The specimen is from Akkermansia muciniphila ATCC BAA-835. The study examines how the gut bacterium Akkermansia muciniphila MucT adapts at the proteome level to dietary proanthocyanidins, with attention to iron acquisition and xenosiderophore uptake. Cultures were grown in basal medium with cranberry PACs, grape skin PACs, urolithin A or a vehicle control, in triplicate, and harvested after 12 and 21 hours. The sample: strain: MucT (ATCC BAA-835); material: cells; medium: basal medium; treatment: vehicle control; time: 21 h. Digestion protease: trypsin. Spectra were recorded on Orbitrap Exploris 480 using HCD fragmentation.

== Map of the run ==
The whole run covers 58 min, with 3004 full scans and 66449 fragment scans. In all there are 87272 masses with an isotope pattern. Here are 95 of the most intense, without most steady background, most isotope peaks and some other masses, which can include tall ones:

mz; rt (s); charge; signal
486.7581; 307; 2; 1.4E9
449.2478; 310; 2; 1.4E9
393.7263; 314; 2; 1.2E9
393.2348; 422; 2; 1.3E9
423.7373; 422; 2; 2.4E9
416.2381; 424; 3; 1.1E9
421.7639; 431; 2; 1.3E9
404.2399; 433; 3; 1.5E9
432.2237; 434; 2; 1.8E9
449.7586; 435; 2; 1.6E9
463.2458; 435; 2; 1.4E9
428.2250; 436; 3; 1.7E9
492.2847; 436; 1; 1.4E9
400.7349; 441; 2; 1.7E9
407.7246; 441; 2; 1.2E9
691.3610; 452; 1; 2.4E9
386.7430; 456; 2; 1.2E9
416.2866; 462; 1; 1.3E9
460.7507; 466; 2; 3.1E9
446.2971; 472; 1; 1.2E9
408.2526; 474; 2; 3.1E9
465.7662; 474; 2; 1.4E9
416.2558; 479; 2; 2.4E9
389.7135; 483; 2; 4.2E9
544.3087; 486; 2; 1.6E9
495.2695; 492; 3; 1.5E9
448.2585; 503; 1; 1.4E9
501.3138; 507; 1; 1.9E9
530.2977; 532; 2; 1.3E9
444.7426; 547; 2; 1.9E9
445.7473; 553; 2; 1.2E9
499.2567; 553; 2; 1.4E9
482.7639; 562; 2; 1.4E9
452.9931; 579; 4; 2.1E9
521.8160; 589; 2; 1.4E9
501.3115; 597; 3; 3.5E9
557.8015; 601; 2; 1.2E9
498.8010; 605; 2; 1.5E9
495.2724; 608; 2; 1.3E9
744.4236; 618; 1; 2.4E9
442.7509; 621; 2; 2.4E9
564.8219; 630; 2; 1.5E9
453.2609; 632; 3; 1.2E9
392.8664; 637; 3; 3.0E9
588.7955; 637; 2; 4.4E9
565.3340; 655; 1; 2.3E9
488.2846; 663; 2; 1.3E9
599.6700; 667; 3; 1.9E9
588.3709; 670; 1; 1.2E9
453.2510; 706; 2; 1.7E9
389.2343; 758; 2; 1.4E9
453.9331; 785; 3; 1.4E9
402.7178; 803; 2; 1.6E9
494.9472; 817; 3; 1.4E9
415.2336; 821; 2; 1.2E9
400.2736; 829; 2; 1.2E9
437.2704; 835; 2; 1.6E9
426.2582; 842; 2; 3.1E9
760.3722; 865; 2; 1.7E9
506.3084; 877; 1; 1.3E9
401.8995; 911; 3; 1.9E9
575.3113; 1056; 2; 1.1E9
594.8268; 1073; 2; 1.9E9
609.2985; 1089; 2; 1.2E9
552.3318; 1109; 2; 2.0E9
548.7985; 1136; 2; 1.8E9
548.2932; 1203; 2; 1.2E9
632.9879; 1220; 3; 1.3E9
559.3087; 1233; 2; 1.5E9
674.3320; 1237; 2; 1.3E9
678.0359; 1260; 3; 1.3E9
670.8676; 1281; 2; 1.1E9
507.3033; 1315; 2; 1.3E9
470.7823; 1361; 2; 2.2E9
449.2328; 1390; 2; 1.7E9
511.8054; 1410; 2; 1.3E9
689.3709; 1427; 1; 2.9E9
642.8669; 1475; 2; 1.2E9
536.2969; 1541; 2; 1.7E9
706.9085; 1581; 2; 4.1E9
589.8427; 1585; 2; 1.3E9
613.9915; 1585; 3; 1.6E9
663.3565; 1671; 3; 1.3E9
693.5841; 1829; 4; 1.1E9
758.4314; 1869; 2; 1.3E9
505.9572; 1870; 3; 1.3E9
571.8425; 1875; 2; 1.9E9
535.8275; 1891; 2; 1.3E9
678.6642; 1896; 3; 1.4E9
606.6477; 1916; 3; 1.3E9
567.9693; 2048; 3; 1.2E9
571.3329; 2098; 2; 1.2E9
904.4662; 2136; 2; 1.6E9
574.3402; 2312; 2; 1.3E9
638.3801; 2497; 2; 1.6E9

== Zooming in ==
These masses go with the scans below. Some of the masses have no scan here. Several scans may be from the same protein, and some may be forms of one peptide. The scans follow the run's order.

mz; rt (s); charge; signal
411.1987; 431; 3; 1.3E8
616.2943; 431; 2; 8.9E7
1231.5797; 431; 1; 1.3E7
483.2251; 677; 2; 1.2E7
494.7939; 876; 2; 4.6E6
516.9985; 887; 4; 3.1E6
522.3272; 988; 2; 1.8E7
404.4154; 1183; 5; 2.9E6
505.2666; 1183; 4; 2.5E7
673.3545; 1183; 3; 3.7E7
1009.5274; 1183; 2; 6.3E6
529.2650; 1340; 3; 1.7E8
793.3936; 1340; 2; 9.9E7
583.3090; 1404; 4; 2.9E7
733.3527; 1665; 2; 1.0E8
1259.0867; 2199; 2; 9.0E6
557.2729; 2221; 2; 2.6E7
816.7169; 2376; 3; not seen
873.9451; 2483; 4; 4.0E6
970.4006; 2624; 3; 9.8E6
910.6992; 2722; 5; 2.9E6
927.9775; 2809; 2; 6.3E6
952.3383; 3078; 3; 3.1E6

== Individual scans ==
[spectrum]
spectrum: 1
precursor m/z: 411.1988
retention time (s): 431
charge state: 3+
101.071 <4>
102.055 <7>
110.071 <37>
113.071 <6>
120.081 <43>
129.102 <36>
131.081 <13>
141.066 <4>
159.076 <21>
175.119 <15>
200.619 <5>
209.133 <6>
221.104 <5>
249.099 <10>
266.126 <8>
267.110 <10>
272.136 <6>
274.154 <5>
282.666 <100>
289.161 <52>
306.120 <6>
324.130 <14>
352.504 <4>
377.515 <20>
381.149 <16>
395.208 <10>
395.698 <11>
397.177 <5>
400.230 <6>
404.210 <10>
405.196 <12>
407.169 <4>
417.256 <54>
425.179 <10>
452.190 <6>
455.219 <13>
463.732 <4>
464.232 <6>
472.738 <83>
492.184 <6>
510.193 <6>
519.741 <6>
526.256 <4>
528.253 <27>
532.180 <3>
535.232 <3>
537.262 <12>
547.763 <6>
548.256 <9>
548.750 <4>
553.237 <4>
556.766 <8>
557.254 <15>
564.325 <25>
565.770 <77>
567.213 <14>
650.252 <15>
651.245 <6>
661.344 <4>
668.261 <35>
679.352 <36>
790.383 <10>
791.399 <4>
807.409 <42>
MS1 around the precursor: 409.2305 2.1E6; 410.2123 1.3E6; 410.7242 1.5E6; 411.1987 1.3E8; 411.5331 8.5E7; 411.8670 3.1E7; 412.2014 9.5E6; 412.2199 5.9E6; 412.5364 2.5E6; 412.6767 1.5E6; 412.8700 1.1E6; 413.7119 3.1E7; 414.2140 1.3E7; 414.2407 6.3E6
Rank 1: TGEHQDFKNR
Confidence in the match: firm
Source protein: Sulfatase (Amuc_1033, B2UQX4)
Peak assignments: 101.07 [Imm-Q], 102.06 [Imm-E], 110.07 [Imm-H], 120.08 [Imm-F], 131.08 [a2], 141.07 [b2-18], 159.08 [b2], 175.12 [y1], 200.62 [y3-17^2], 209.13 [y3^2], 249.10 [internal-EH-18], 266.13 [internal-HQ], 267.11 [internal-EH], 272.14 [y2-17], 274.15 [y4-17^2], 282.67 [y4^2], 289.16 [y2], 306.12 [internal-GEH-18], 324.13 [internal-GEH], 377.52 [y9^3], 381.15 [internal-HQD], 395.21 [y6-18^2], 395.70 [y6-17^2], 400.23 [y3-17], 404.21 [y6^2], 405.20 [precursor-18^3], 407.17 [b4-18], 417.26 [y3], 425.18 [b4], 452.19 [internal-GEHQ], 463.73 [y7-18^2], 472.74 [y7^2], 510.19 [internal-EHQD], 528.25 [y8-18^2], 537.26 [y8^2], 553.24 [b5], 556.77 [y9-18^2], 557.25 [y9-17^2], 564.33 [y4], 565.77 [y9^2], 650.25 [b6-18], 661.34 [y5-18], 668.26 [b6], 679.35 [y5], 790.38 [y6-17], 807.41 [y6]

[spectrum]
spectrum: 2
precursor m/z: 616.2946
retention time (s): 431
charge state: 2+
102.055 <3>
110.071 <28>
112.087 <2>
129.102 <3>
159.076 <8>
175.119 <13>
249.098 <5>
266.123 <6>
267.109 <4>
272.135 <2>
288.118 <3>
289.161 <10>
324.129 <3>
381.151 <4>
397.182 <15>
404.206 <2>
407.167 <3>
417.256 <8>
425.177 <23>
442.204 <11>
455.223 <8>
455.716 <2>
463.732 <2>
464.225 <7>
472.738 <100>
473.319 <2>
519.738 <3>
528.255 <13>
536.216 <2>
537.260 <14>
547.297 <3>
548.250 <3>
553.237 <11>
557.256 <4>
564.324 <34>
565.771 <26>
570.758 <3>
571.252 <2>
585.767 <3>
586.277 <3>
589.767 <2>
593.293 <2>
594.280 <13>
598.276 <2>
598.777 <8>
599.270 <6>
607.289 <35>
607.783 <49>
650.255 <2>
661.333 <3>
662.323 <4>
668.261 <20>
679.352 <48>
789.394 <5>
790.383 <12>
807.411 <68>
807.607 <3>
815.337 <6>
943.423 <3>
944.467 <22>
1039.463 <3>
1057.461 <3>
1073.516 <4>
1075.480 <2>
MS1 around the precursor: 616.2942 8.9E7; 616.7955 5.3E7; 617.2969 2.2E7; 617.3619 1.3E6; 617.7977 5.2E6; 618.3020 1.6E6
The same neutral mass as scan 1, in a different charge state and at about the same time. Recurring here: that scan's y3, y4, y5, y6, y6^2, y7^2, y8^2 and y9^2.
Rank 1: TGEHQDFKNR
Confidence in the match: firm
Source protein: Sulfatase (Amuc_1033, B2UQX4)
Peak assignments: 102.06 [Imm-E], 110.07 [Imm-H], 112.09 [Imm-R-17], 159.08 [b2], 175.12 [y1], 249.10 [internal-EH-18], 266.12 [internal-HQ], 267.11 [internal-EH], 272.14 [y2-17], 288.12 [b3], 289.16 [y2], 324.13 [internal-GEH], 381.15 [internal-HQD], 397.18 [a4], 404.21 [y6^2], 407.17 [b4-18], 417.26 [y3], 425.18 [b4], 463.73 [y7-18^2], 464.23 [y7-17^2], 472.74 [y7^2], 528.26 [y8-18^2], 537.26 [y8^2], 547.30 [y4-17], 553.24 [b5], 557.26 [y9-17^2], 564.32 [y4], 565.77 [y9^2], 607.29 [precursor-18^2], 607.78 [precursor-17^2], 650.26 [b6-18], 662.32 [y5-17], 668.26 [b6], 679.35 [y5], 789.39 [y6-18], 790.38 [y6-17], 807.41 [y6], 815.34 [b7], 943.42 [b8], 944.47 [y7], 1039.46 [b9-18], 1057.46 [b9], 1073.52 [y8]

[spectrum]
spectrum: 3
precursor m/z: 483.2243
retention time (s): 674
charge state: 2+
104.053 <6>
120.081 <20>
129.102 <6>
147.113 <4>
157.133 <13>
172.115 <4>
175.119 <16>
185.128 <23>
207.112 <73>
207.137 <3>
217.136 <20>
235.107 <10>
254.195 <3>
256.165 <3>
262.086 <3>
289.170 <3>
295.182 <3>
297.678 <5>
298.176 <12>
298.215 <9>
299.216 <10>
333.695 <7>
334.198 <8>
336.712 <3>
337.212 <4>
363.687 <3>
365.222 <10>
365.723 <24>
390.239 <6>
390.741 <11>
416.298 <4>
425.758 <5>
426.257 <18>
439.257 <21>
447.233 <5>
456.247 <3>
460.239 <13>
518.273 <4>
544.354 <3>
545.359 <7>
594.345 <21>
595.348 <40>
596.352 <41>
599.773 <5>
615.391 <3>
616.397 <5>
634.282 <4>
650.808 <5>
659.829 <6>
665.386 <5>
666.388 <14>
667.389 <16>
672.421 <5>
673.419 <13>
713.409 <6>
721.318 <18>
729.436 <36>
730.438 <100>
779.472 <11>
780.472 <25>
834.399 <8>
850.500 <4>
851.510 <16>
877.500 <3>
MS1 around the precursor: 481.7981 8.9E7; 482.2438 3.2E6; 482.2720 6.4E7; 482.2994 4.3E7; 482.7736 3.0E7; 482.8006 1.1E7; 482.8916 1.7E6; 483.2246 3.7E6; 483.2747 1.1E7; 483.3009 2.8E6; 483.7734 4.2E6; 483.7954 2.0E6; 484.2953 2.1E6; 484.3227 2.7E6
Rank 1: MLSC(+71.04)PESK
Confidence in the match: tentative
Source protein: Sulfatase (Amuc_1033, B2UQX4), if the peptide is right
Peak assignments: 104.05 [Imm-M], 129.10 [y1-18], 147.11 [y1], 217.14 [a2], 460.24 [y4], 634.28 [y5], 721.32 [y6], 834.40 [y7]

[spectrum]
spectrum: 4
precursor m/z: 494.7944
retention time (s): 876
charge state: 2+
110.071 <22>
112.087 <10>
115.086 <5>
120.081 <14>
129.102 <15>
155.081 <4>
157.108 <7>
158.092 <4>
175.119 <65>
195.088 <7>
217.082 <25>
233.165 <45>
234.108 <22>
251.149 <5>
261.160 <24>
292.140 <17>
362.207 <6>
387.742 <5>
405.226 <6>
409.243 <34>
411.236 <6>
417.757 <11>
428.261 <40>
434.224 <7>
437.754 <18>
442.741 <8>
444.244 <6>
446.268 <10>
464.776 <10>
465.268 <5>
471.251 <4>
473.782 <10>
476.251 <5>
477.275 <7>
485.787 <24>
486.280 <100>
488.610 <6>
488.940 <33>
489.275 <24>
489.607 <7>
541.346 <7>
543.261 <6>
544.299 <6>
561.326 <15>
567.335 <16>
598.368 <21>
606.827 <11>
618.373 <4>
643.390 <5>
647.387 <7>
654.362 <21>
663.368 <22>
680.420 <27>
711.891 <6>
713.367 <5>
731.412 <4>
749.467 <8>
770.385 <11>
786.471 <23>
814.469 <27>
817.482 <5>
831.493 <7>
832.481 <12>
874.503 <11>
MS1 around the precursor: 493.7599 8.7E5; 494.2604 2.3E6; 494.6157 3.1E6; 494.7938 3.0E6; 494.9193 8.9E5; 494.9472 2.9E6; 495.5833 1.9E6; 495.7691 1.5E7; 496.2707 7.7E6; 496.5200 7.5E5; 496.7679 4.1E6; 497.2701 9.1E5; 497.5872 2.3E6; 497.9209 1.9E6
Rank 1: PGHIRPGVR
Confidence in the match: firm
Source protein: Sulfatase (Amuc_1033, B2UQX4)
Peak assignments: 110.07 [Imm-H], 112.09 [Imm-R-17], 155.08 [b2], 157.11 [y1-18], 158.09 [y1-17], 175.12 [y1], 195.09 [internal-GH], 251.15 [internal-HI], 292.14 [b3], 405.23 [b4], 409.24 [y7-17^2], 411.24 [y4-17], 417.76 [y7^2], 428.26 [y4], 437.75 [y8-17^2], 446.27 [y8^2], 485.79 [precursor-18^2], 486.28 [precursor-17^2], 544.30 [b5-17], 561.33 [b5], 567.34 [y5-17], 680.42 [y6-17], 786.47 [a8], 814.47 [b8], 817.48 [y7-17], 874.50 [y8-17]

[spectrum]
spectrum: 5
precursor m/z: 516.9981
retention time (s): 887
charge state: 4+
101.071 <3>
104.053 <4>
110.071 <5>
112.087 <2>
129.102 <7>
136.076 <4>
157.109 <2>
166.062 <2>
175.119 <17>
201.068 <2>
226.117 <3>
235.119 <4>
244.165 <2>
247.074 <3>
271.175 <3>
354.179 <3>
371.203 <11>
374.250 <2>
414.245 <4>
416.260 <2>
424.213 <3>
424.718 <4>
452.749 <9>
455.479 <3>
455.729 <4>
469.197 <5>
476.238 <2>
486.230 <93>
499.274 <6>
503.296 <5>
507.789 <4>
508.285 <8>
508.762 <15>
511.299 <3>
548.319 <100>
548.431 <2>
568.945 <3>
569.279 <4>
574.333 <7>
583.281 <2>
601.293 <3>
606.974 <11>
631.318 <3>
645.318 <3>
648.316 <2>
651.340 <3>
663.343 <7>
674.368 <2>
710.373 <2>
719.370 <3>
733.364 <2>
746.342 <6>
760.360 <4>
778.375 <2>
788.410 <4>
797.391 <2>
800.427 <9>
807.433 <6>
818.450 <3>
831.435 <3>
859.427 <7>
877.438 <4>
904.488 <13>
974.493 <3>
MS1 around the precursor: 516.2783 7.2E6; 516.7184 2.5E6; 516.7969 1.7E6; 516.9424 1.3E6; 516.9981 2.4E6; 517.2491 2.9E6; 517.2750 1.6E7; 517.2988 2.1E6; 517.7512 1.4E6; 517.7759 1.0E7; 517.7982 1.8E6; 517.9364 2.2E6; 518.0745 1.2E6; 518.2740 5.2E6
Rank 1: MDPQQKEAWYNYHKAR
Confidence in the match: good
Source protein: Sulfatase (Amuc_1033, B2UQX4)
Peak assignments: 101.07 [Imm-Q], 104.05 [Imm-M], 110.07 [Imm-H], 112.09 [Imm-R-17], 136.08 [Imm-Y], 175.12 [y1], 247.07 [b2], 374.25 [y3], 455.48 [y14^4], 455.73 [y14^4 iso1], 476.24 [y7^2], 511.30 [y4], 569.28 [y8^2], 606.97 [y14^3], 645.32 [y15^3], 674.37 [y5], 733.36 [y11^2], 788.41 [y6], 797.39 [y12^2]
Another precursor seems to contribute: RVDDPYLR/2 at m/z 517.27, with 371.20 [b3], 486.23 [b4], 548.32 [y4], 583.28 [b5], 663.34 [y5], 746.34 [b6], 859.43 [b7], 877.44 [y7]

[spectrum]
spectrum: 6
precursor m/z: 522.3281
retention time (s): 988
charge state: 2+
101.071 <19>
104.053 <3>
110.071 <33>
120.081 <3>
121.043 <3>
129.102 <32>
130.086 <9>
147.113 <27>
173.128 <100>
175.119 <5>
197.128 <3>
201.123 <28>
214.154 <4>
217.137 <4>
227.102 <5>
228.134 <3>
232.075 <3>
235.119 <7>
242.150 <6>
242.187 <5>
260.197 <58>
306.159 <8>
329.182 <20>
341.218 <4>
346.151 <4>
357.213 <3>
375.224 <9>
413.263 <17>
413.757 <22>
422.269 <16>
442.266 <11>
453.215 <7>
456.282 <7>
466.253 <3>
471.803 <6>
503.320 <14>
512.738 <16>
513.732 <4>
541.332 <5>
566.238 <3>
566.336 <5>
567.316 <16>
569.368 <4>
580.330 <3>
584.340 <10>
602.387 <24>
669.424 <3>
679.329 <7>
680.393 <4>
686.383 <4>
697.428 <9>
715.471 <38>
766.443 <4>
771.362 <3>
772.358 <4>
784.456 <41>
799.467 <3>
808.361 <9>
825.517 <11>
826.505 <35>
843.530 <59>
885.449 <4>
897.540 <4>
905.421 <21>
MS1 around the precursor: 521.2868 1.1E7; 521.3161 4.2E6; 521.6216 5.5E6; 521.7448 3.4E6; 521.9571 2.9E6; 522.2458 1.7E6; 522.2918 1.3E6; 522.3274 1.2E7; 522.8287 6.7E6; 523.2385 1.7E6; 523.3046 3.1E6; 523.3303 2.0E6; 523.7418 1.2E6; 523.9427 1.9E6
Rank 1: TVQLVKDIK
Confidence in the match: firm
Source protein: Sulfatase (Amuc_1033, B2UQX4)
Peak assignments: 101.07 [Imm-Q], 129.10 [y1-18], 130.09 [y1-17], 147.11 [y1], 173.13 [a2], 201.12 [b2], 214.15 [internal-QL-28], 228.13 [internal-VQ], 242.15 [internal-QL], 242.19 [y2-18], 260.20 [y2], 329.18 [b3], 341.22 [internal-VQL], 357.21 [y3-18], 375.22 [y3], 413.26 [y7-18^2], 413.76 [y7-17^2], 422.27 [y7^2], 442.27 [b4], 456.28 [internal-LVKD], 471.80 [y8^2], 503.32 [y4], 541.33 [b5], 602.39 [y5], 669.42 [b6], 715.47 [y6], 766.44 [b7-18], 784.46 [b7], 825.52 [y7-18], 826.51 [y7-17], 843.53 [y7], 897.54 [b8]

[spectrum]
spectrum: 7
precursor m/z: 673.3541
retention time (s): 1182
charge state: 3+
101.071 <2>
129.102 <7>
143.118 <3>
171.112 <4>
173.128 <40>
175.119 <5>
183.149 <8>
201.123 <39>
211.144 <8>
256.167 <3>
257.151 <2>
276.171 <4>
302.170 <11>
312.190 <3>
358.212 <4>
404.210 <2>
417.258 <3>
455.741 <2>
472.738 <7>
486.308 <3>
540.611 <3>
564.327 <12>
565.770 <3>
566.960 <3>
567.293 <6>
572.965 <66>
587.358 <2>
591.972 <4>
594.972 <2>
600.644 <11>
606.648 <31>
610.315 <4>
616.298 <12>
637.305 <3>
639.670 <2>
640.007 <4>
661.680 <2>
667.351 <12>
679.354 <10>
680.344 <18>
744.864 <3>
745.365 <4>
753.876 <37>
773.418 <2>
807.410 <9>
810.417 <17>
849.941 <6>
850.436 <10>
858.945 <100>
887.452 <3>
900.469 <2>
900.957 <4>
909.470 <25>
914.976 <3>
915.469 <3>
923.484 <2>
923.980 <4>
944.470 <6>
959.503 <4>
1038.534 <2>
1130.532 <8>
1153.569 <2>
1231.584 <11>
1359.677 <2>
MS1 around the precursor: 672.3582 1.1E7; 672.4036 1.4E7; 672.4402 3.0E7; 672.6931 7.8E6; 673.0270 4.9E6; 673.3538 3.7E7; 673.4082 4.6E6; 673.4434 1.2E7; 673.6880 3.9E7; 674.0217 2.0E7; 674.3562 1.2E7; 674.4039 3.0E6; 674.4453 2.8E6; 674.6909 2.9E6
Relative to scan 2, this peptide measures about 786.47 Da heavier. Recurring here: that scan's y3, y4, y5, y6, y6^2, y7, y7^2 and y9^2.
Rank 1: SLTPLFKTGEHQDFKNR
Confidence in the match: firm
Source protein: Sulfatase (Amuc_1033, B2UQX4)
Peak assignments: 101.07 [Imm-Q], 173.13 [a2], 175.12 [y1], 183.15 [internal-PL-28], 201.12 [b2], 211.14 [internal-PL], 276.17 [internal-FK], 302.17 [b3], 312.19 [internal-LTP], 358.21 [internal-PLF], 404.21 [y6^2], 417.26 [y3], 472.74 [y7^2], 486.31 [internal-PLFK], 564.33 [y4], 565.77 [y9^2], 572.97 [y14^3], 587.36 [internal-PLFKT], 606.65 [y15^3], 616.30 [y10^2], 667.35 [precursor-18^3], 679.35 [y5], 680.34 [y11^2], 744.86 [y12-18^2], 745.37 [y12-17^2], 753.88 [y12^2], 807.41 [y6], 810.42 [y13^2], 849.94 [y14-18^2], 850.44 [y14-17^2], 858.95 [y14^2], 900.47 [y15-18^2], 900.96 [y15-17^2], 909.47 [y15^2], 944.47 [y7], 1130.53 [y9], 1231.58 [y10], 1359.68 [y11]

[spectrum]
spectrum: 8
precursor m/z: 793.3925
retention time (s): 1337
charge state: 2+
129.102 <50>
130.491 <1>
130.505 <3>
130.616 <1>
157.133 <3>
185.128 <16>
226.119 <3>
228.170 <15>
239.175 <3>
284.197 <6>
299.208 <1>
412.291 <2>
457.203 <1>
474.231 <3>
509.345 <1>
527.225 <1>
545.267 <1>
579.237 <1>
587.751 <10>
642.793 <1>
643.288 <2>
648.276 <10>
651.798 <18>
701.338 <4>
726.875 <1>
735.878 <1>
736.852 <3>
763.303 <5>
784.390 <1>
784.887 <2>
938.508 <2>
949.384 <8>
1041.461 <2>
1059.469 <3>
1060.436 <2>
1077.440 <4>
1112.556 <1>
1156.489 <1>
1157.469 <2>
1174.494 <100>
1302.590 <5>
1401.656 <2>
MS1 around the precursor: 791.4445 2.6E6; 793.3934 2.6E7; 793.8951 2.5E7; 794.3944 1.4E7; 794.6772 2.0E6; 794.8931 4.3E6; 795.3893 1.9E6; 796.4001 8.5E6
Rank 1: LAVKPQWDCAPSRD
Confidence in the match: firm
Source protein: Sulfatase (Amuc_1033, B2UQX4)
Peak assignments: 157.13 [a2], 185.13 [b2], 226.12 [internal-PQ], 228.17 [internal-VK], 284.20 [b3], 299.21 [internal-AVK], 412.29 [b4], 457.20 [y4-17], 474.23 [y4], 509.35 [b5], 527.23 [internal-PQWD], 545.27 [y5], 579.24 [y10-17^2], 587.75 [y10^2], 642.79 [y11-18^2], 643.29 [y11-17^2], 648.28 [y6], 651.80 [y11^2], 701.34 [y12^2], 726.88 [b13^2], 736.85 [y13^2], 763.30 [y7], 784.39 [precursor-18^2], 784.89 [precursor-17^2], 938.51 [b8], 949.38 [y8], 1077.44 [y9], 1112.56 [b10], 1156.49 [y10-18], 1157.47 [y10-17], 1174.49 [y10], 1302.59 [y11], 1401.66 [y12]

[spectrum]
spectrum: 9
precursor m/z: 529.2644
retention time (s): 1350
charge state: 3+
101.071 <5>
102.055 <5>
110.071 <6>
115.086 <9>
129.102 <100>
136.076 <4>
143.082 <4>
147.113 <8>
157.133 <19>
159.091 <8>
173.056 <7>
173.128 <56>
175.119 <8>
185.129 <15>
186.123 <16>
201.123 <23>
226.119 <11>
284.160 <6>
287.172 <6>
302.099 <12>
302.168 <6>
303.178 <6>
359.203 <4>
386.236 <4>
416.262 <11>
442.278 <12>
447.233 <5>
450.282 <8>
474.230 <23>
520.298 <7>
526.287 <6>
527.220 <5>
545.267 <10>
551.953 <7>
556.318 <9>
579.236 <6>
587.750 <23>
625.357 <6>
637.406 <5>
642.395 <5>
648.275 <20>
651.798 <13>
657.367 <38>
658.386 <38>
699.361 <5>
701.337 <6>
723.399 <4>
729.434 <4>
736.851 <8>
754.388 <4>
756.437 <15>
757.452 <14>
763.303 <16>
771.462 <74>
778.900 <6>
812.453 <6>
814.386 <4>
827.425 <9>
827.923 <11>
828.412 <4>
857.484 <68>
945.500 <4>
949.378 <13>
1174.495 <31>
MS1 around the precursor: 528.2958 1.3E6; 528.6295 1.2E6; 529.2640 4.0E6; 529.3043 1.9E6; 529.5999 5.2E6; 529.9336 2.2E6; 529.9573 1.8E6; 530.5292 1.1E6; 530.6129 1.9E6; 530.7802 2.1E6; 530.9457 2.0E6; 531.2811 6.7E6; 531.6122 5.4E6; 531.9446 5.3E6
Same neutral mass as scan 8, in a different charge state and at about the same time. The peaks in common include scan 8's y6, y7, y8, y10, y10^2, y11^2, y12^2 and y13^2.
Rank 1: LAVKPQWDCAPSRD
Confidence in the match: firm
Source protein: Sulfatase (Amuc_1033, B2UQX4)
Peak assignments: 101.07 [Imm-Q], 157.13 [a2], 159.09 [Imm-W], 185.13 [b2], 474.23 [y4], 527.22 [internal-PQWD], 545.27 [y5], 579.24 [y10-17^2], 587.75 [y10^2], 637.41 [b6], 648.28 [y6], 651.80 [y11^2], 701.34 [y12^2], 736.85 [y13^2], 763.30 [y7], 949.38 [y8], 1174.50 [y10]
Another precursor seems to contribute: GDEVEIIAGR/2 at m/z 529.78, with 173.06 [b2], 175.12 [y1], 302.10 [b3], 303.18 [y3], 416.26 [y4], 658.39 [y6], 757.45 [y7]

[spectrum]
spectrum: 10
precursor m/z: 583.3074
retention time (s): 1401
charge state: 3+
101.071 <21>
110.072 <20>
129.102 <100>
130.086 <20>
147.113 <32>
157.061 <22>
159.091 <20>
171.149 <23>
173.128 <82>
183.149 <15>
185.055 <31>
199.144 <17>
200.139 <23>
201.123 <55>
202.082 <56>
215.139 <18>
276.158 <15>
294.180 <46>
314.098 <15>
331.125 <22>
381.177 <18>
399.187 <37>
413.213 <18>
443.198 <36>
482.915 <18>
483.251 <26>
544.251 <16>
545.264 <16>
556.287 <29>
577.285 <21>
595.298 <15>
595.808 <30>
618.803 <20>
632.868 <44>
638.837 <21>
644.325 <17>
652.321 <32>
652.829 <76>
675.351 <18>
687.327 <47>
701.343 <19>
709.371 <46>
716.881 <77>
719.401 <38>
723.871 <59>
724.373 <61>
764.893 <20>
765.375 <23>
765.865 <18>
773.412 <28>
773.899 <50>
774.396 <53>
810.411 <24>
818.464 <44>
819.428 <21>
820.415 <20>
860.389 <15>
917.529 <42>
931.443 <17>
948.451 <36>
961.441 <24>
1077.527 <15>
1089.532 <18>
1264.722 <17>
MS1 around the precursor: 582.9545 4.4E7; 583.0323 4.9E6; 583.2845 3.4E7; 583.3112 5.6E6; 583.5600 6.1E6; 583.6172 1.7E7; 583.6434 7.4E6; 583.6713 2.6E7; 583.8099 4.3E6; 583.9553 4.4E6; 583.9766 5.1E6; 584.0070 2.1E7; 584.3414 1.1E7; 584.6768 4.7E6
Against scan 7, the neutral mass is about 270.14 Da lighter. The peaks in common include scan 7's b2. Shifted by that mass: scan 7's y3 to 147.11 (y1 here), y4 to 294.18 (y2 here), y9 to 860.39 (y7 here), y10 to 961.44 (y8 here), y11 to 1089.53 (y9 here).
Rank 1: SLTPLFKTGEHQDFK
Confidence in the match: firm
Source protein: Sulfatase (Amuc_1033, B2UQX4)
Peak assignments: 101.07 [Imm-Q], 110.07 [Imm-H], 129.10 [y1-18], 130.09 [y1-17], 147.11 [y1], 173.13 [a2], 201.12 [b2], 294.18 [y2], 482.92 [y12^3], 483.25 [y12^3 iso1], 545.26 [y9^2], 618.80 [y10^2], 675.35 [y11^2], 723.87 [y12^2], 724.37 [y12^2 iso1], 774.40 [y13^2], 860.39 [y7], 961.44 [y8], 1089.53 [y9]

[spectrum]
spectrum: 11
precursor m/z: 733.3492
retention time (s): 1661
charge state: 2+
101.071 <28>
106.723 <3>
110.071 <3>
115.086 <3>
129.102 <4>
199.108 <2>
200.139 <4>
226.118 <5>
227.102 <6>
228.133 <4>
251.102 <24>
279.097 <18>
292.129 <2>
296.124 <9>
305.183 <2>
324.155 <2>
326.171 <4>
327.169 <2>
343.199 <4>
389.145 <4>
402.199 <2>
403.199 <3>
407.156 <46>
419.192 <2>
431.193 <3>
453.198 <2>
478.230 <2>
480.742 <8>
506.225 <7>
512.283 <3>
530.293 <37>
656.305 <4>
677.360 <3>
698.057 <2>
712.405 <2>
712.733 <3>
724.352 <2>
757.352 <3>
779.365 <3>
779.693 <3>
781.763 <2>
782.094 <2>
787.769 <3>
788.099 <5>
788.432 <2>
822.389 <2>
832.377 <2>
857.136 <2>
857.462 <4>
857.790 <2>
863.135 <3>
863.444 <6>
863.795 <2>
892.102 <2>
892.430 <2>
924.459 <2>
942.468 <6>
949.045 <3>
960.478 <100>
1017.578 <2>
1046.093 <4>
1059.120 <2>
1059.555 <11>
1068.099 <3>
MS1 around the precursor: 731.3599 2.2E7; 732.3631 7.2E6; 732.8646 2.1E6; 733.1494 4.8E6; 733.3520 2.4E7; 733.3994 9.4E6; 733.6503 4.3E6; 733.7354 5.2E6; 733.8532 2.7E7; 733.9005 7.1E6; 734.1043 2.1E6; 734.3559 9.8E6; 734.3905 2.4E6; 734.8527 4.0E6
Rank 1: DYQVPEGFPGATGK
Confidence in the match: good
Source protein: Sulfatase (Amuc_1033, B2UQX4)
Peak assignments: 101.07 [Imm-Q], 129.10 [y1-18], 199.11 [internal-PE-28], 200.14 [internal-QV-28], 226.12 [internal-PGA], 227.10 [internal-PE], 228.13 [internal-QV], 251.10 [a2], 279.10 [b2], 292.13 [internal-YQ], 305.18 [y3], 326.17 [internal-VPE], 327.17 [internal-PGAT], 389.15 [b3-18], 407.16 [b3], 431.19 [internal-PEGF], 478.23 [a4], 480.74 [y10^2], 506.23 [b4], 512.28 [y6-18], 530.29 [y6], 677.36 [y7], 724.35 [precursor-18^2], 942.47 [y10-18], 960.48 [y10], 1059.56 [y11]

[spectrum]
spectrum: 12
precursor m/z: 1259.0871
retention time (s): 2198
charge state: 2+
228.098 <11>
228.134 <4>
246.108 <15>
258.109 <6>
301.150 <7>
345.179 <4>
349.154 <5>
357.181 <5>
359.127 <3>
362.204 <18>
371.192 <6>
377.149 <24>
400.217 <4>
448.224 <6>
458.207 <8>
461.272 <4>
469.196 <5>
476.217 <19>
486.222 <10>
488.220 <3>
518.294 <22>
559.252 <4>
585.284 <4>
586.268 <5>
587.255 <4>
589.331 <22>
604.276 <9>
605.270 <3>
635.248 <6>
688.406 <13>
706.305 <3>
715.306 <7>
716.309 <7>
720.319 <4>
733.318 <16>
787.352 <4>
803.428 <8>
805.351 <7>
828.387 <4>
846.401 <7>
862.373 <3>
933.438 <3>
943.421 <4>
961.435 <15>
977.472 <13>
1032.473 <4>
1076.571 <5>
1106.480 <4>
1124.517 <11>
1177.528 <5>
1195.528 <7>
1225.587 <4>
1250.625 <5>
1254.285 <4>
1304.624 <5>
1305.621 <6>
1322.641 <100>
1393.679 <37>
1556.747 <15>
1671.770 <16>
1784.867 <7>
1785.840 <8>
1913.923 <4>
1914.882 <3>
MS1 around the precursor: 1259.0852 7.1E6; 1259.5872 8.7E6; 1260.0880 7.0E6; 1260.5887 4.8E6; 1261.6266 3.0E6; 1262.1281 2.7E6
Rank 1: SSAMVQELDYAPTFC(+71.04)DVAGVNTK
Confidence in the match: good
Source protein: Sulfatase (Amuc_1033, B2UQX4)
Peak assignments: 228.10 [b3-18], 228.13 [internal-VQ], 246.11 [b3], 258.11 [internal-QE], 345.18 [y3-17], 349.15 [a4], 362.20 [y3], 371.19 [internal-QEL], 377.15 [b4], 448.22 [a5], 458.21 [b5-18], 461.27 [y4], 476.22 [b5], 486.22 [internal-QELD], 488.22 [internal-MVQE], 518.29 [y5], 586.27 [b6-18], 587.26 [b6-17], 589.33 [y6], 604.28 [b6], 635.25 [internal-PTFC(+71.04)D], 688.41 [y7], 715.31 [b7-18], 733.32 [b7], 803.43 [y8], 828.39 [b8-18], 846.40 [b8], 933.44 [a9], 943.42 [b9-18], 961.44 [b9], 977.47 [y9], 1106.48 [b10-18], 1177.53 [b11-18], 1195.53 [b11], 1225.59 [y11], 1304.62 [y12-18], 1305.62 [y12-17], 1322.64 [y12], 1393.68 [y13], 1556.75 [y14], 1671.77 [y15], 1784.87 [y16]

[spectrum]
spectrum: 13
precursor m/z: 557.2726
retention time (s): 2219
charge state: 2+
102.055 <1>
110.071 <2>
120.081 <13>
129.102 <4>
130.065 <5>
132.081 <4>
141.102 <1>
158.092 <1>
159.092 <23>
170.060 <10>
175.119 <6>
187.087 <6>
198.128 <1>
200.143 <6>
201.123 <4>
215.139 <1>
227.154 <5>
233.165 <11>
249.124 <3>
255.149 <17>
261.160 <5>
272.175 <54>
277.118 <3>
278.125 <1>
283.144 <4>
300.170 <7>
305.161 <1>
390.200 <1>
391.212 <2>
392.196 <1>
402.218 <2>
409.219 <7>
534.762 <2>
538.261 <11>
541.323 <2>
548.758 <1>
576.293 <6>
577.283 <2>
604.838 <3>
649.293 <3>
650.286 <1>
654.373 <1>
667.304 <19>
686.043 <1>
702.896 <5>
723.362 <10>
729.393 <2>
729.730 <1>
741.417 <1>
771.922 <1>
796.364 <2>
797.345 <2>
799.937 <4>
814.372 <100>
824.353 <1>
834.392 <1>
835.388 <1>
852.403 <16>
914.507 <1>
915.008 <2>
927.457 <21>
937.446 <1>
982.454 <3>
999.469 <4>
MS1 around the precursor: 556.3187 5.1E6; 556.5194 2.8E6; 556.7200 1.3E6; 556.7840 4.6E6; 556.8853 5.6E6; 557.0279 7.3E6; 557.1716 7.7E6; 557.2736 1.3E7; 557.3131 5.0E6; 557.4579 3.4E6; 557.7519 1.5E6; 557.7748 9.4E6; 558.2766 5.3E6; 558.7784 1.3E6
Rank 1: WIFEESFR
Confidence in the match: firm
Source protein: Sulfatase (Amuc_1033, B2UQX4)
Peak assignments: 102.06 [Imm-E], 120.08 [Imm-F], 158.09 [y1-17], 159.09 [Imm-W], 175.12 [y1], 233.17 [internal-IF-28], 249.12 [internal-FE-28], 261.16 [internal-IF], 272.18 [a2], 277.12 [internal-FE], 300.17 [b2], 305.16 [y2-17], 390.20 [internal-IFE], 391.21 [y3-18], 392.20 [y3-17], 409.22 [y3], 538.26 [y4], 548.76 [precursor-17^2], 649.29 [y5-18], 667.30 [y5], 796.36 [y6-18], 797.35 [y6-17], 814.37 [y6], 927.46 [y7]

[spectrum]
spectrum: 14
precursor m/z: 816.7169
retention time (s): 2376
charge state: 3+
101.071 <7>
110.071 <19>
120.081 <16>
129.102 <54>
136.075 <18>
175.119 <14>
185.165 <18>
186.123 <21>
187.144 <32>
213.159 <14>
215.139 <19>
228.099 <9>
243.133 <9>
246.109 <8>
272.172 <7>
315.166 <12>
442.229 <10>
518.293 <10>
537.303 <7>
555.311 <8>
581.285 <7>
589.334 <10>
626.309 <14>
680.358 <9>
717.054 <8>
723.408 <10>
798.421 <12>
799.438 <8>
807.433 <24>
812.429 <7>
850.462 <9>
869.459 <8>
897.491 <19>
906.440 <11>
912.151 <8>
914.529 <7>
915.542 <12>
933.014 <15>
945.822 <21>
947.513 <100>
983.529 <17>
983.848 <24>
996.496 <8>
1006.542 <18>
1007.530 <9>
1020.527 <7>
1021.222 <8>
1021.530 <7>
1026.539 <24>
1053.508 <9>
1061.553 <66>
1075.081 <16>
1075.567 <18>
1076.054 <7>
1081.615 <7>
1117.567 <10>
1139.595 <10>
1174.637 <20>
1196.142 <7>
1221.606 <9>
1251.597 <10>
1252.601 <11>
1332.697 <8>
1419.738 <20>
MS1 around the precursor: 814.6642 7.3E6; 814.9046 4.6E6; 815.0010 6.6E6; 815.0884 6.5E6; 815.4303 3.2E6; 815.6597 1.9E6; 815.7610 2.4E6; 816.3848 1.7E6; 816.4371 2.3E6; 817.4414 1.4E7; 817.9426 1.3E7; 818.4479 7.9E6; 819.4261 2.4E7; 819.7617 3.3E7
Rank 1: SSAMVQELDYAPTFCDVAGVNTK as its M+2 isotope
Confidence in the match: good
Source protein: Sulfatase (Amuc_1033, B2UQX4)
Peak assignments: 101.07 [Imm-Q], 120.08 [Imm-F], 129.10 [y1-18], 136.08 [Imm-Y], 228.10 [b3-18], 246.11 [b3], 518.29 [y5], 589.33 [y6], 626.31 [y12^2], 906.44 [y9], 1053.51 [y10], 1251.60 [y12], 1252.60 [y12 iso1]

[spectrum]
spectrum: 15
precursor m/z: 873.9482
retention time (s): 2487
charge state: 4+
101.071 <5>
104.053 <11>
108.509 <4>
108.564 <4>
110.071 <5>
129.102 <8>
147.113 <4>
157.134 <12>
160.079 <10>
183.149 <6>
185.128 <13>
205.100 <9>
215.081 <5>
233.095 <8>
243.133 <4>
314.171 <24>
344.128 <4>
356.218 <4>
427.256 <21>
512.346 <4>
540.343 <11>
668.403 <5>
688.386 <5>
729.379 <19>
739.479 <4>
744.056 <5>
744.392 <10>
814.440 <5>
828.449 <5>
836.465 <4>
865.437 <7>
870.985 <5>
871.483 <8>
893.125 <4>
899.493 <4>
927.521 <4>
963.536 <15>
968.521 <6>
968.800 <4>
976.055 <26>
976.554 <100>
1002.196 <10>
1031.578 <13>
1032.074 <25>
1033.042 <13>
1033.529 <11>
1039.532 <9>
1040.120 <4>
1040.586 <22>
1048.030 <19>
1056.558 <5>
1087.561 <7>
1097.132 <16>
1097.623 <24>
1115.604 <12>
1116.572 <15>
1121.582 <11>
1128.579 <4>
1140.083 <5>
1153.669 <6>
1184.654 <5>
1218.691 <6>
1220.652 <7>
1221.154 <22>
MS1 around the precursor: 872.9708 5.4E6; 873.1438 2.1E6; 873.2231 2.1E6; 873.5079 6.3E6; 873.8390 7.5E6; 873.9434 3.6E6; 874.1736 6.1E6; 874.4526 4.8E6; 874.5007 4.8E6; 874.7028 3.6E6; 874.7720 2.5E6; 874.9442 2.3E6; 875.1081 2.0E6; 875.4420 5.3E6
Rank 1: MTEQTLLNHFNVWSDEHLIKEVVPEDIQK
Confidence in the match: good
Source protein: Sulfatase (Amuc_1033, B2UQX4)
Peak assignments: 101.07 [Imm-Q], 104.05 [Imm-M], 110.07 [Imm-H], 129.10 [y1-18], 147.11 [y1], 205.10 [a2], 233.10 [b2], 344.13 [b3-18], 729.38 [y6], 828.45 [y7], 927.52 [y8], 1033.04 [y17^2], 1039.53 [y9-17], 1056.56 [y9], 1087.56 [y27^3], 1184.65 [y10]
Another precursor seems to contribute: ALELLQPLAEQGGVVGKEAKELIGR/3 at m/z 873.50, with 185.13 [b2], 314.17 [b3], 427.26 [b4], 540.34 [b5], 668.40 [b6]

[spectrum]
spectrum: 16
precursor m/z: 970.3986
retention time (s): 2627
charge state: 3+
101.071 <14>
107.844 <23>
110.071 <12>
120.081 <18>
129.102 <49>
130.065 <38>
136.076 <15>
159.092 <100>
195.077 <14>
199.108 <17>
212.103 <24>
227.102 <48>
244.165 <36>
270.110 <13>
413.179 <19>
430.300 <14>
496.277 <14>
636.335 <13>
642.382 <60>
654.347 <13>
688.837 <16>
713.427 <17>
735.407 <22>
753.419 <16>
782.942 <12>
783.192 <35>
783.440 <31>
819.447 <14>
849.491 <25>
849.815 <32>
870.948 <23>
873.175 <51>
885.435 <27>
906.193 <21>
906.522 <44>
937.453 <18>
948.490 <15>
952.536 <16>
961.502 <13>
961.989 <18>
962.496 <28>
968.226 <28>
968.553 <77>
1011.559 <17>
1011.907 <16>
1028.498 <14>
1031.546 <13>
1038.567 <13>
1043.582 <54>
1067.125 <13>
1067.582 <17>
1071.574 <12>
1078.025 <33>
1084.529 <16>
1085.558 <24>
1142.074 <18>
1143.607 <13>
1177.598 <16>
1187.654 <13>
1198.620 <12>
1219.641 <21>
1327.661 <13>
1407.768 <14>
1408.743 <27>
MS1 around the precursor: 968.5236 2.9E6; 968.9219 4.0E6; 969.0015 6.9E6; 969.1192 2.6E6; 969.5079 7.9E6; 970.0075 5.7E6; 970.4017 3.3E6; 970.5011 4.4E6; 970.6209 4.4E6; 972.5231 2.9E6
Rank 1: unassigned

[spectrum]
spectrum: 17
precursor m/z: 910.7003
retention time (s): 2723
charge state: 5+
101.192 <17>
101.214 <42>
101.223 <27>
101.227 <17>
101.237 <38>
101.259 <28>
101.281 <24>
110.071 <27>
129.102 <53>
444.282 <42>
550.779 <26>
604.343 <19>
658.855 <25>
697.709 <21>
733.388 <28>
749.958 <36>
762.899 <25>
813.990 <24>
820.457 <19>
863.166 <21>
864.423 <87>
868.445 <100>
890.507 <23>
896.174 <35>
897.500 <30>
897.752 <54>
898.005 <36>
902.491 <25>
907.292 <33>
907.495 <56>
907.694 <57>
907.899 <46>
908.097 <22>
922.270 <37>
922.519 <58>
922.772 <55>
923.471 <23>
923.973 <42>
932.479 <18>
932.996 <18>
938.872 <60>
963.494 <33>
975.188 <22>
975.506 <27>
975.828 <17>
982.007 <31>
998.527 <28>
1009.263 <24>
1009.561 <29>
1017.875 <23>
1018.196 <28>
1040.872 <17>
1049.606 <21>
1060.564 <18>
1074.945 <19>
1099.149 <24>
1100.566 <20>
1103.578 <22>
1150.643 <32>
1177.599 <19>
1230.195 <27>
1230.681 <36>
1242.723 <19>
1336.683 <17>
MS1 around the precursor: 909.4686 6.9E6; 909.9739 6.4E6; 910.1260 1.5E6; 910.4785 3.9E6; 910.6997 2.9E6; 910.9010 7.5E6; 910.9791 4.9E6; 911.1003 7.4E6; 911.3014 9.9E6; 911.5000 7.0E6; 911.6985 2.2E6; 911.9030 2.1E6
Rank 1: unidentified

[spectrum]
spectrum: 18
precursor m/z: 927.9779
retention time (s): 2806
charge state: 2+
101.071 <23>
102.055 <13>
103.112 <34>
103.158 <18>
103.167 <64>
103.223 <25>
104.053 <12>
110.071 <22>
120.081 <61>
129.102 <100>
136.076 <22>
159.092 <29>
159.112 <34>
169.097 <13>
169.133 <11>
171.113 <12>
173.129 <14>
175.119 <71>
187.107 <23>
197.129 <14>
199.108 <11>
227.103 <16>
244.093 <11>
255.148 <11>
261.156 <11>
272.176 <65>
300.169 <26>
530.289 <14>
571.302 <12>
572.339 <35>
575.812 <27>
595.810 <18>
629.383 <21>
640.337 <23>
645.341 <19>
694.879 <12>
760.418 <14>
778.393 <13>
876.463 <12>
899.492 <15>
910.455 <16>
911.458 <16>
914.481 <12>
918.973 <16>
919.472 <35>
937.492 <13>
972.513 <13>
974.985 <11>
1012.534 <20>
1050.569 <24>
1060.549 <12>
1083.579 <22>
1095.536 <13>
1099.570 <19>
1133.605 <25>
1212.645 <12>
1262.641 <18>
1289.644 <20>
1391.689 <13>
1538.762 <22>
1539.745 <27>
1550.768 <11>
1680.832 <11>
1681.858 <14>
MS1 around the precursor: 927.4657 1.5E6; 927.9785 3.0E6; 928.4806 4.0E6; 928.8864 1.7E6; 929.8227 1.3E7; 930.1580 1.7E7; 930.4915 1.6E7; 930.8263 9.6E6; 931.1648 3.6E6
Rank 1: WIFEESFRMPLIMR
Confidence in the match: good
Source protein: Sulfatase (Amuc_1033, B2UQX4)
Peak assignments: 102.06 [Imm-E], 104.05 [Imm-M], 120.08 [Imm-F], 159.09 [Imm-W], 175.12 [y1], 272.18 [a2], 300.17 [b2], 575.81 [y9^2], 629.38 [y5], 640.34 [y10^2], 760.42 [y6], 778.39 [y12^2], 899.49 [y7-17], 918.97 [precursor-18^2], 919.47 [precursor-17^2], 1095.54 [b8], 1133.61 [y9-17], 1262.64 [y10-17], 1391.69 [y11-17], 1538.76 [y12-17], 1680.83 [b13]

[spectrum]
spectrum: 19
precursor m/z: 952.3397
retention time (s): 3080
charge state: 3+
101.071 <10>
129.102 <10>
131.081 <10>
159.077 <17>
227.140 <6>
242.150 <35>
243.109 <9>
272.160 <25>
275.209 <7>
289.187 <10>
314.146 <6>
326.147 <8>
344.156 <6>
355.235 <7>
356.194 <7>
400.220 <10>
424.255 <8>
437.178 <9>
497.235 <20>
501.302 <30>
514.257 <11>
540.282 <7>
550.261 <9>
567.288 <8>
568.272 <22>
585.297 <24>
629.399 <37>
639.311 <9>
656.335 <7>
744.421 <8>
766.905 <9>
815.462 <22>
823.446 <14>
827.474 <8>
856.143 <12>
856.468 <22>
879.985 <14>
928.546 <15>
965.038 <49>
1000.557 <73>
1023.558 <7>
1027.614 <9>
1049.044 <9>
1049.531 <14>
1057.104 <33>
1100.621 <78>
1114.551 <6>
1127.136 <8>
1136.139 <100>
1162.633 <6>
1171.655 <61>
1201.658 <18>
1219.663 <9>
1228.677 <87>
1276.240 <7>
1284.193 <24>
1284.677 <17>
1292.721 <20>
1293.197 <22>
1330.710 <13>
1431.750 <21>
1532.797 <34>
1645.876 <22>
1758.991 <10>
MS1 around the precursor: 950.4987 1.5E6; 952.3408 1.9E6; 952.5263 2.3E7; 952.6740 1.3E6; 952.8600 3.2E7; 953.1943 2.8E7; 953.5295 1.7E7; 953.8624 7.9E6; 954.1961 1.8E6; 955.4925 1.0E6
Rank 1: unknown

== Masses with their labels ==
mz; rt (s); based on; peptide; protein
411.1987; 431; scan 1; TGEHQDFKNR; Sulfatase (B2UQX4)
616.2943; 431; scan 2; TGEHQDFKNR; Sulfatase (B2UQX4)
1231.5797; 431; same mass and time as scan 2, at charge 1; TGEHQDFKNR; Sulfatase (B2UQX4)
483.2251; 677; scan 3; MLSC(+71.04)PESK (only a guess); Sulfatase (B2UQX4), if the peptide is right
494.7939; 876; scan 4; PGHIRPGVR; Sulfatase (B2UQX4)
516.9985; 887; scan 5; MDPQQKEAWYNYHKAR; Sulfatase (B2UQX4)
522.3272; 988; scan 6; TVQLVKDIK; Sulfatase (B2UQX4)
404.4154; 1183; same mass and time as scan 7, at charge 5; SLTPLFKTGEHQDFKNR; Sulfatase (B2UQX4)
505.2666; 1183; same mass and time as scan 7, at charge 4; SLTPLFKTGEHQDFKNR; Sulfatase (B2UQX4)
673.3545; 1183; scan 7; SLTPLFKTGEHQDFKNR; Sulfatase (B2UQX4)
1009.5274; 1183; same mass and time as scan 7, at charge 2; SLTPLFKTGEHQDFKNR; Sulfatase (B2UQX4)
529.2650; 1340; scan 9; LAVKPQWDCAPSRD; Sulfatase (B2UQX4)
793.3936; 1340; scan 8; LAVKPQWDCAPSRD; Sulfatase (B2UQX4)
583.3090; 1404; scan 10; SLTPLFKTGEHQDFK; Sulfatase (B2UQX4)
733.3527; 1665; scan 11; DYQVPEGFPGATGK; Sulfatase (B2UQX4)
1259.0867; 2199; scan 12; SSAMVQELDYAPTFC(+71.04)DVAGVNTK; Sulfatase (B2UQX4)
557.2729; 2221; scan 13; WIFEESFR; Sulfatase (B2UQX4)
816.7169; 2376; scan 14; SSAMVQELDYAPTFCDVAGVNTK as its M+2 isotope; Sulfatase (B2UQX4)
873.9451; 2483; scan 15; MTEQTLLNHFNVWSDEHLIKEVVPEDIQK; Sulfatase (B2UQX4)
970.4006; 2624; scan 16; unassigned; -
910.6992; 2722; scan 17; unassigned; -
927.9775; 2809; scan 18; WIFEESFRMPLIMR; Sulfatase (B2UQX4)
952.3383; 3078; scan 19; unassigned; -

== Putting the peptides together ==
- Scans 1, 2, 4, 5, 6, 7, 8, 9, 10, 11, 12, 13, 14, 15 and 18: 12 peptides of Sulfatase (Amuc_1033, B2UQX4). These scans cover residues 260-288, 312-336, 407-420, 422-453, 463-479 and 554-581 of its 581 residues. Scan 3 may belong here too.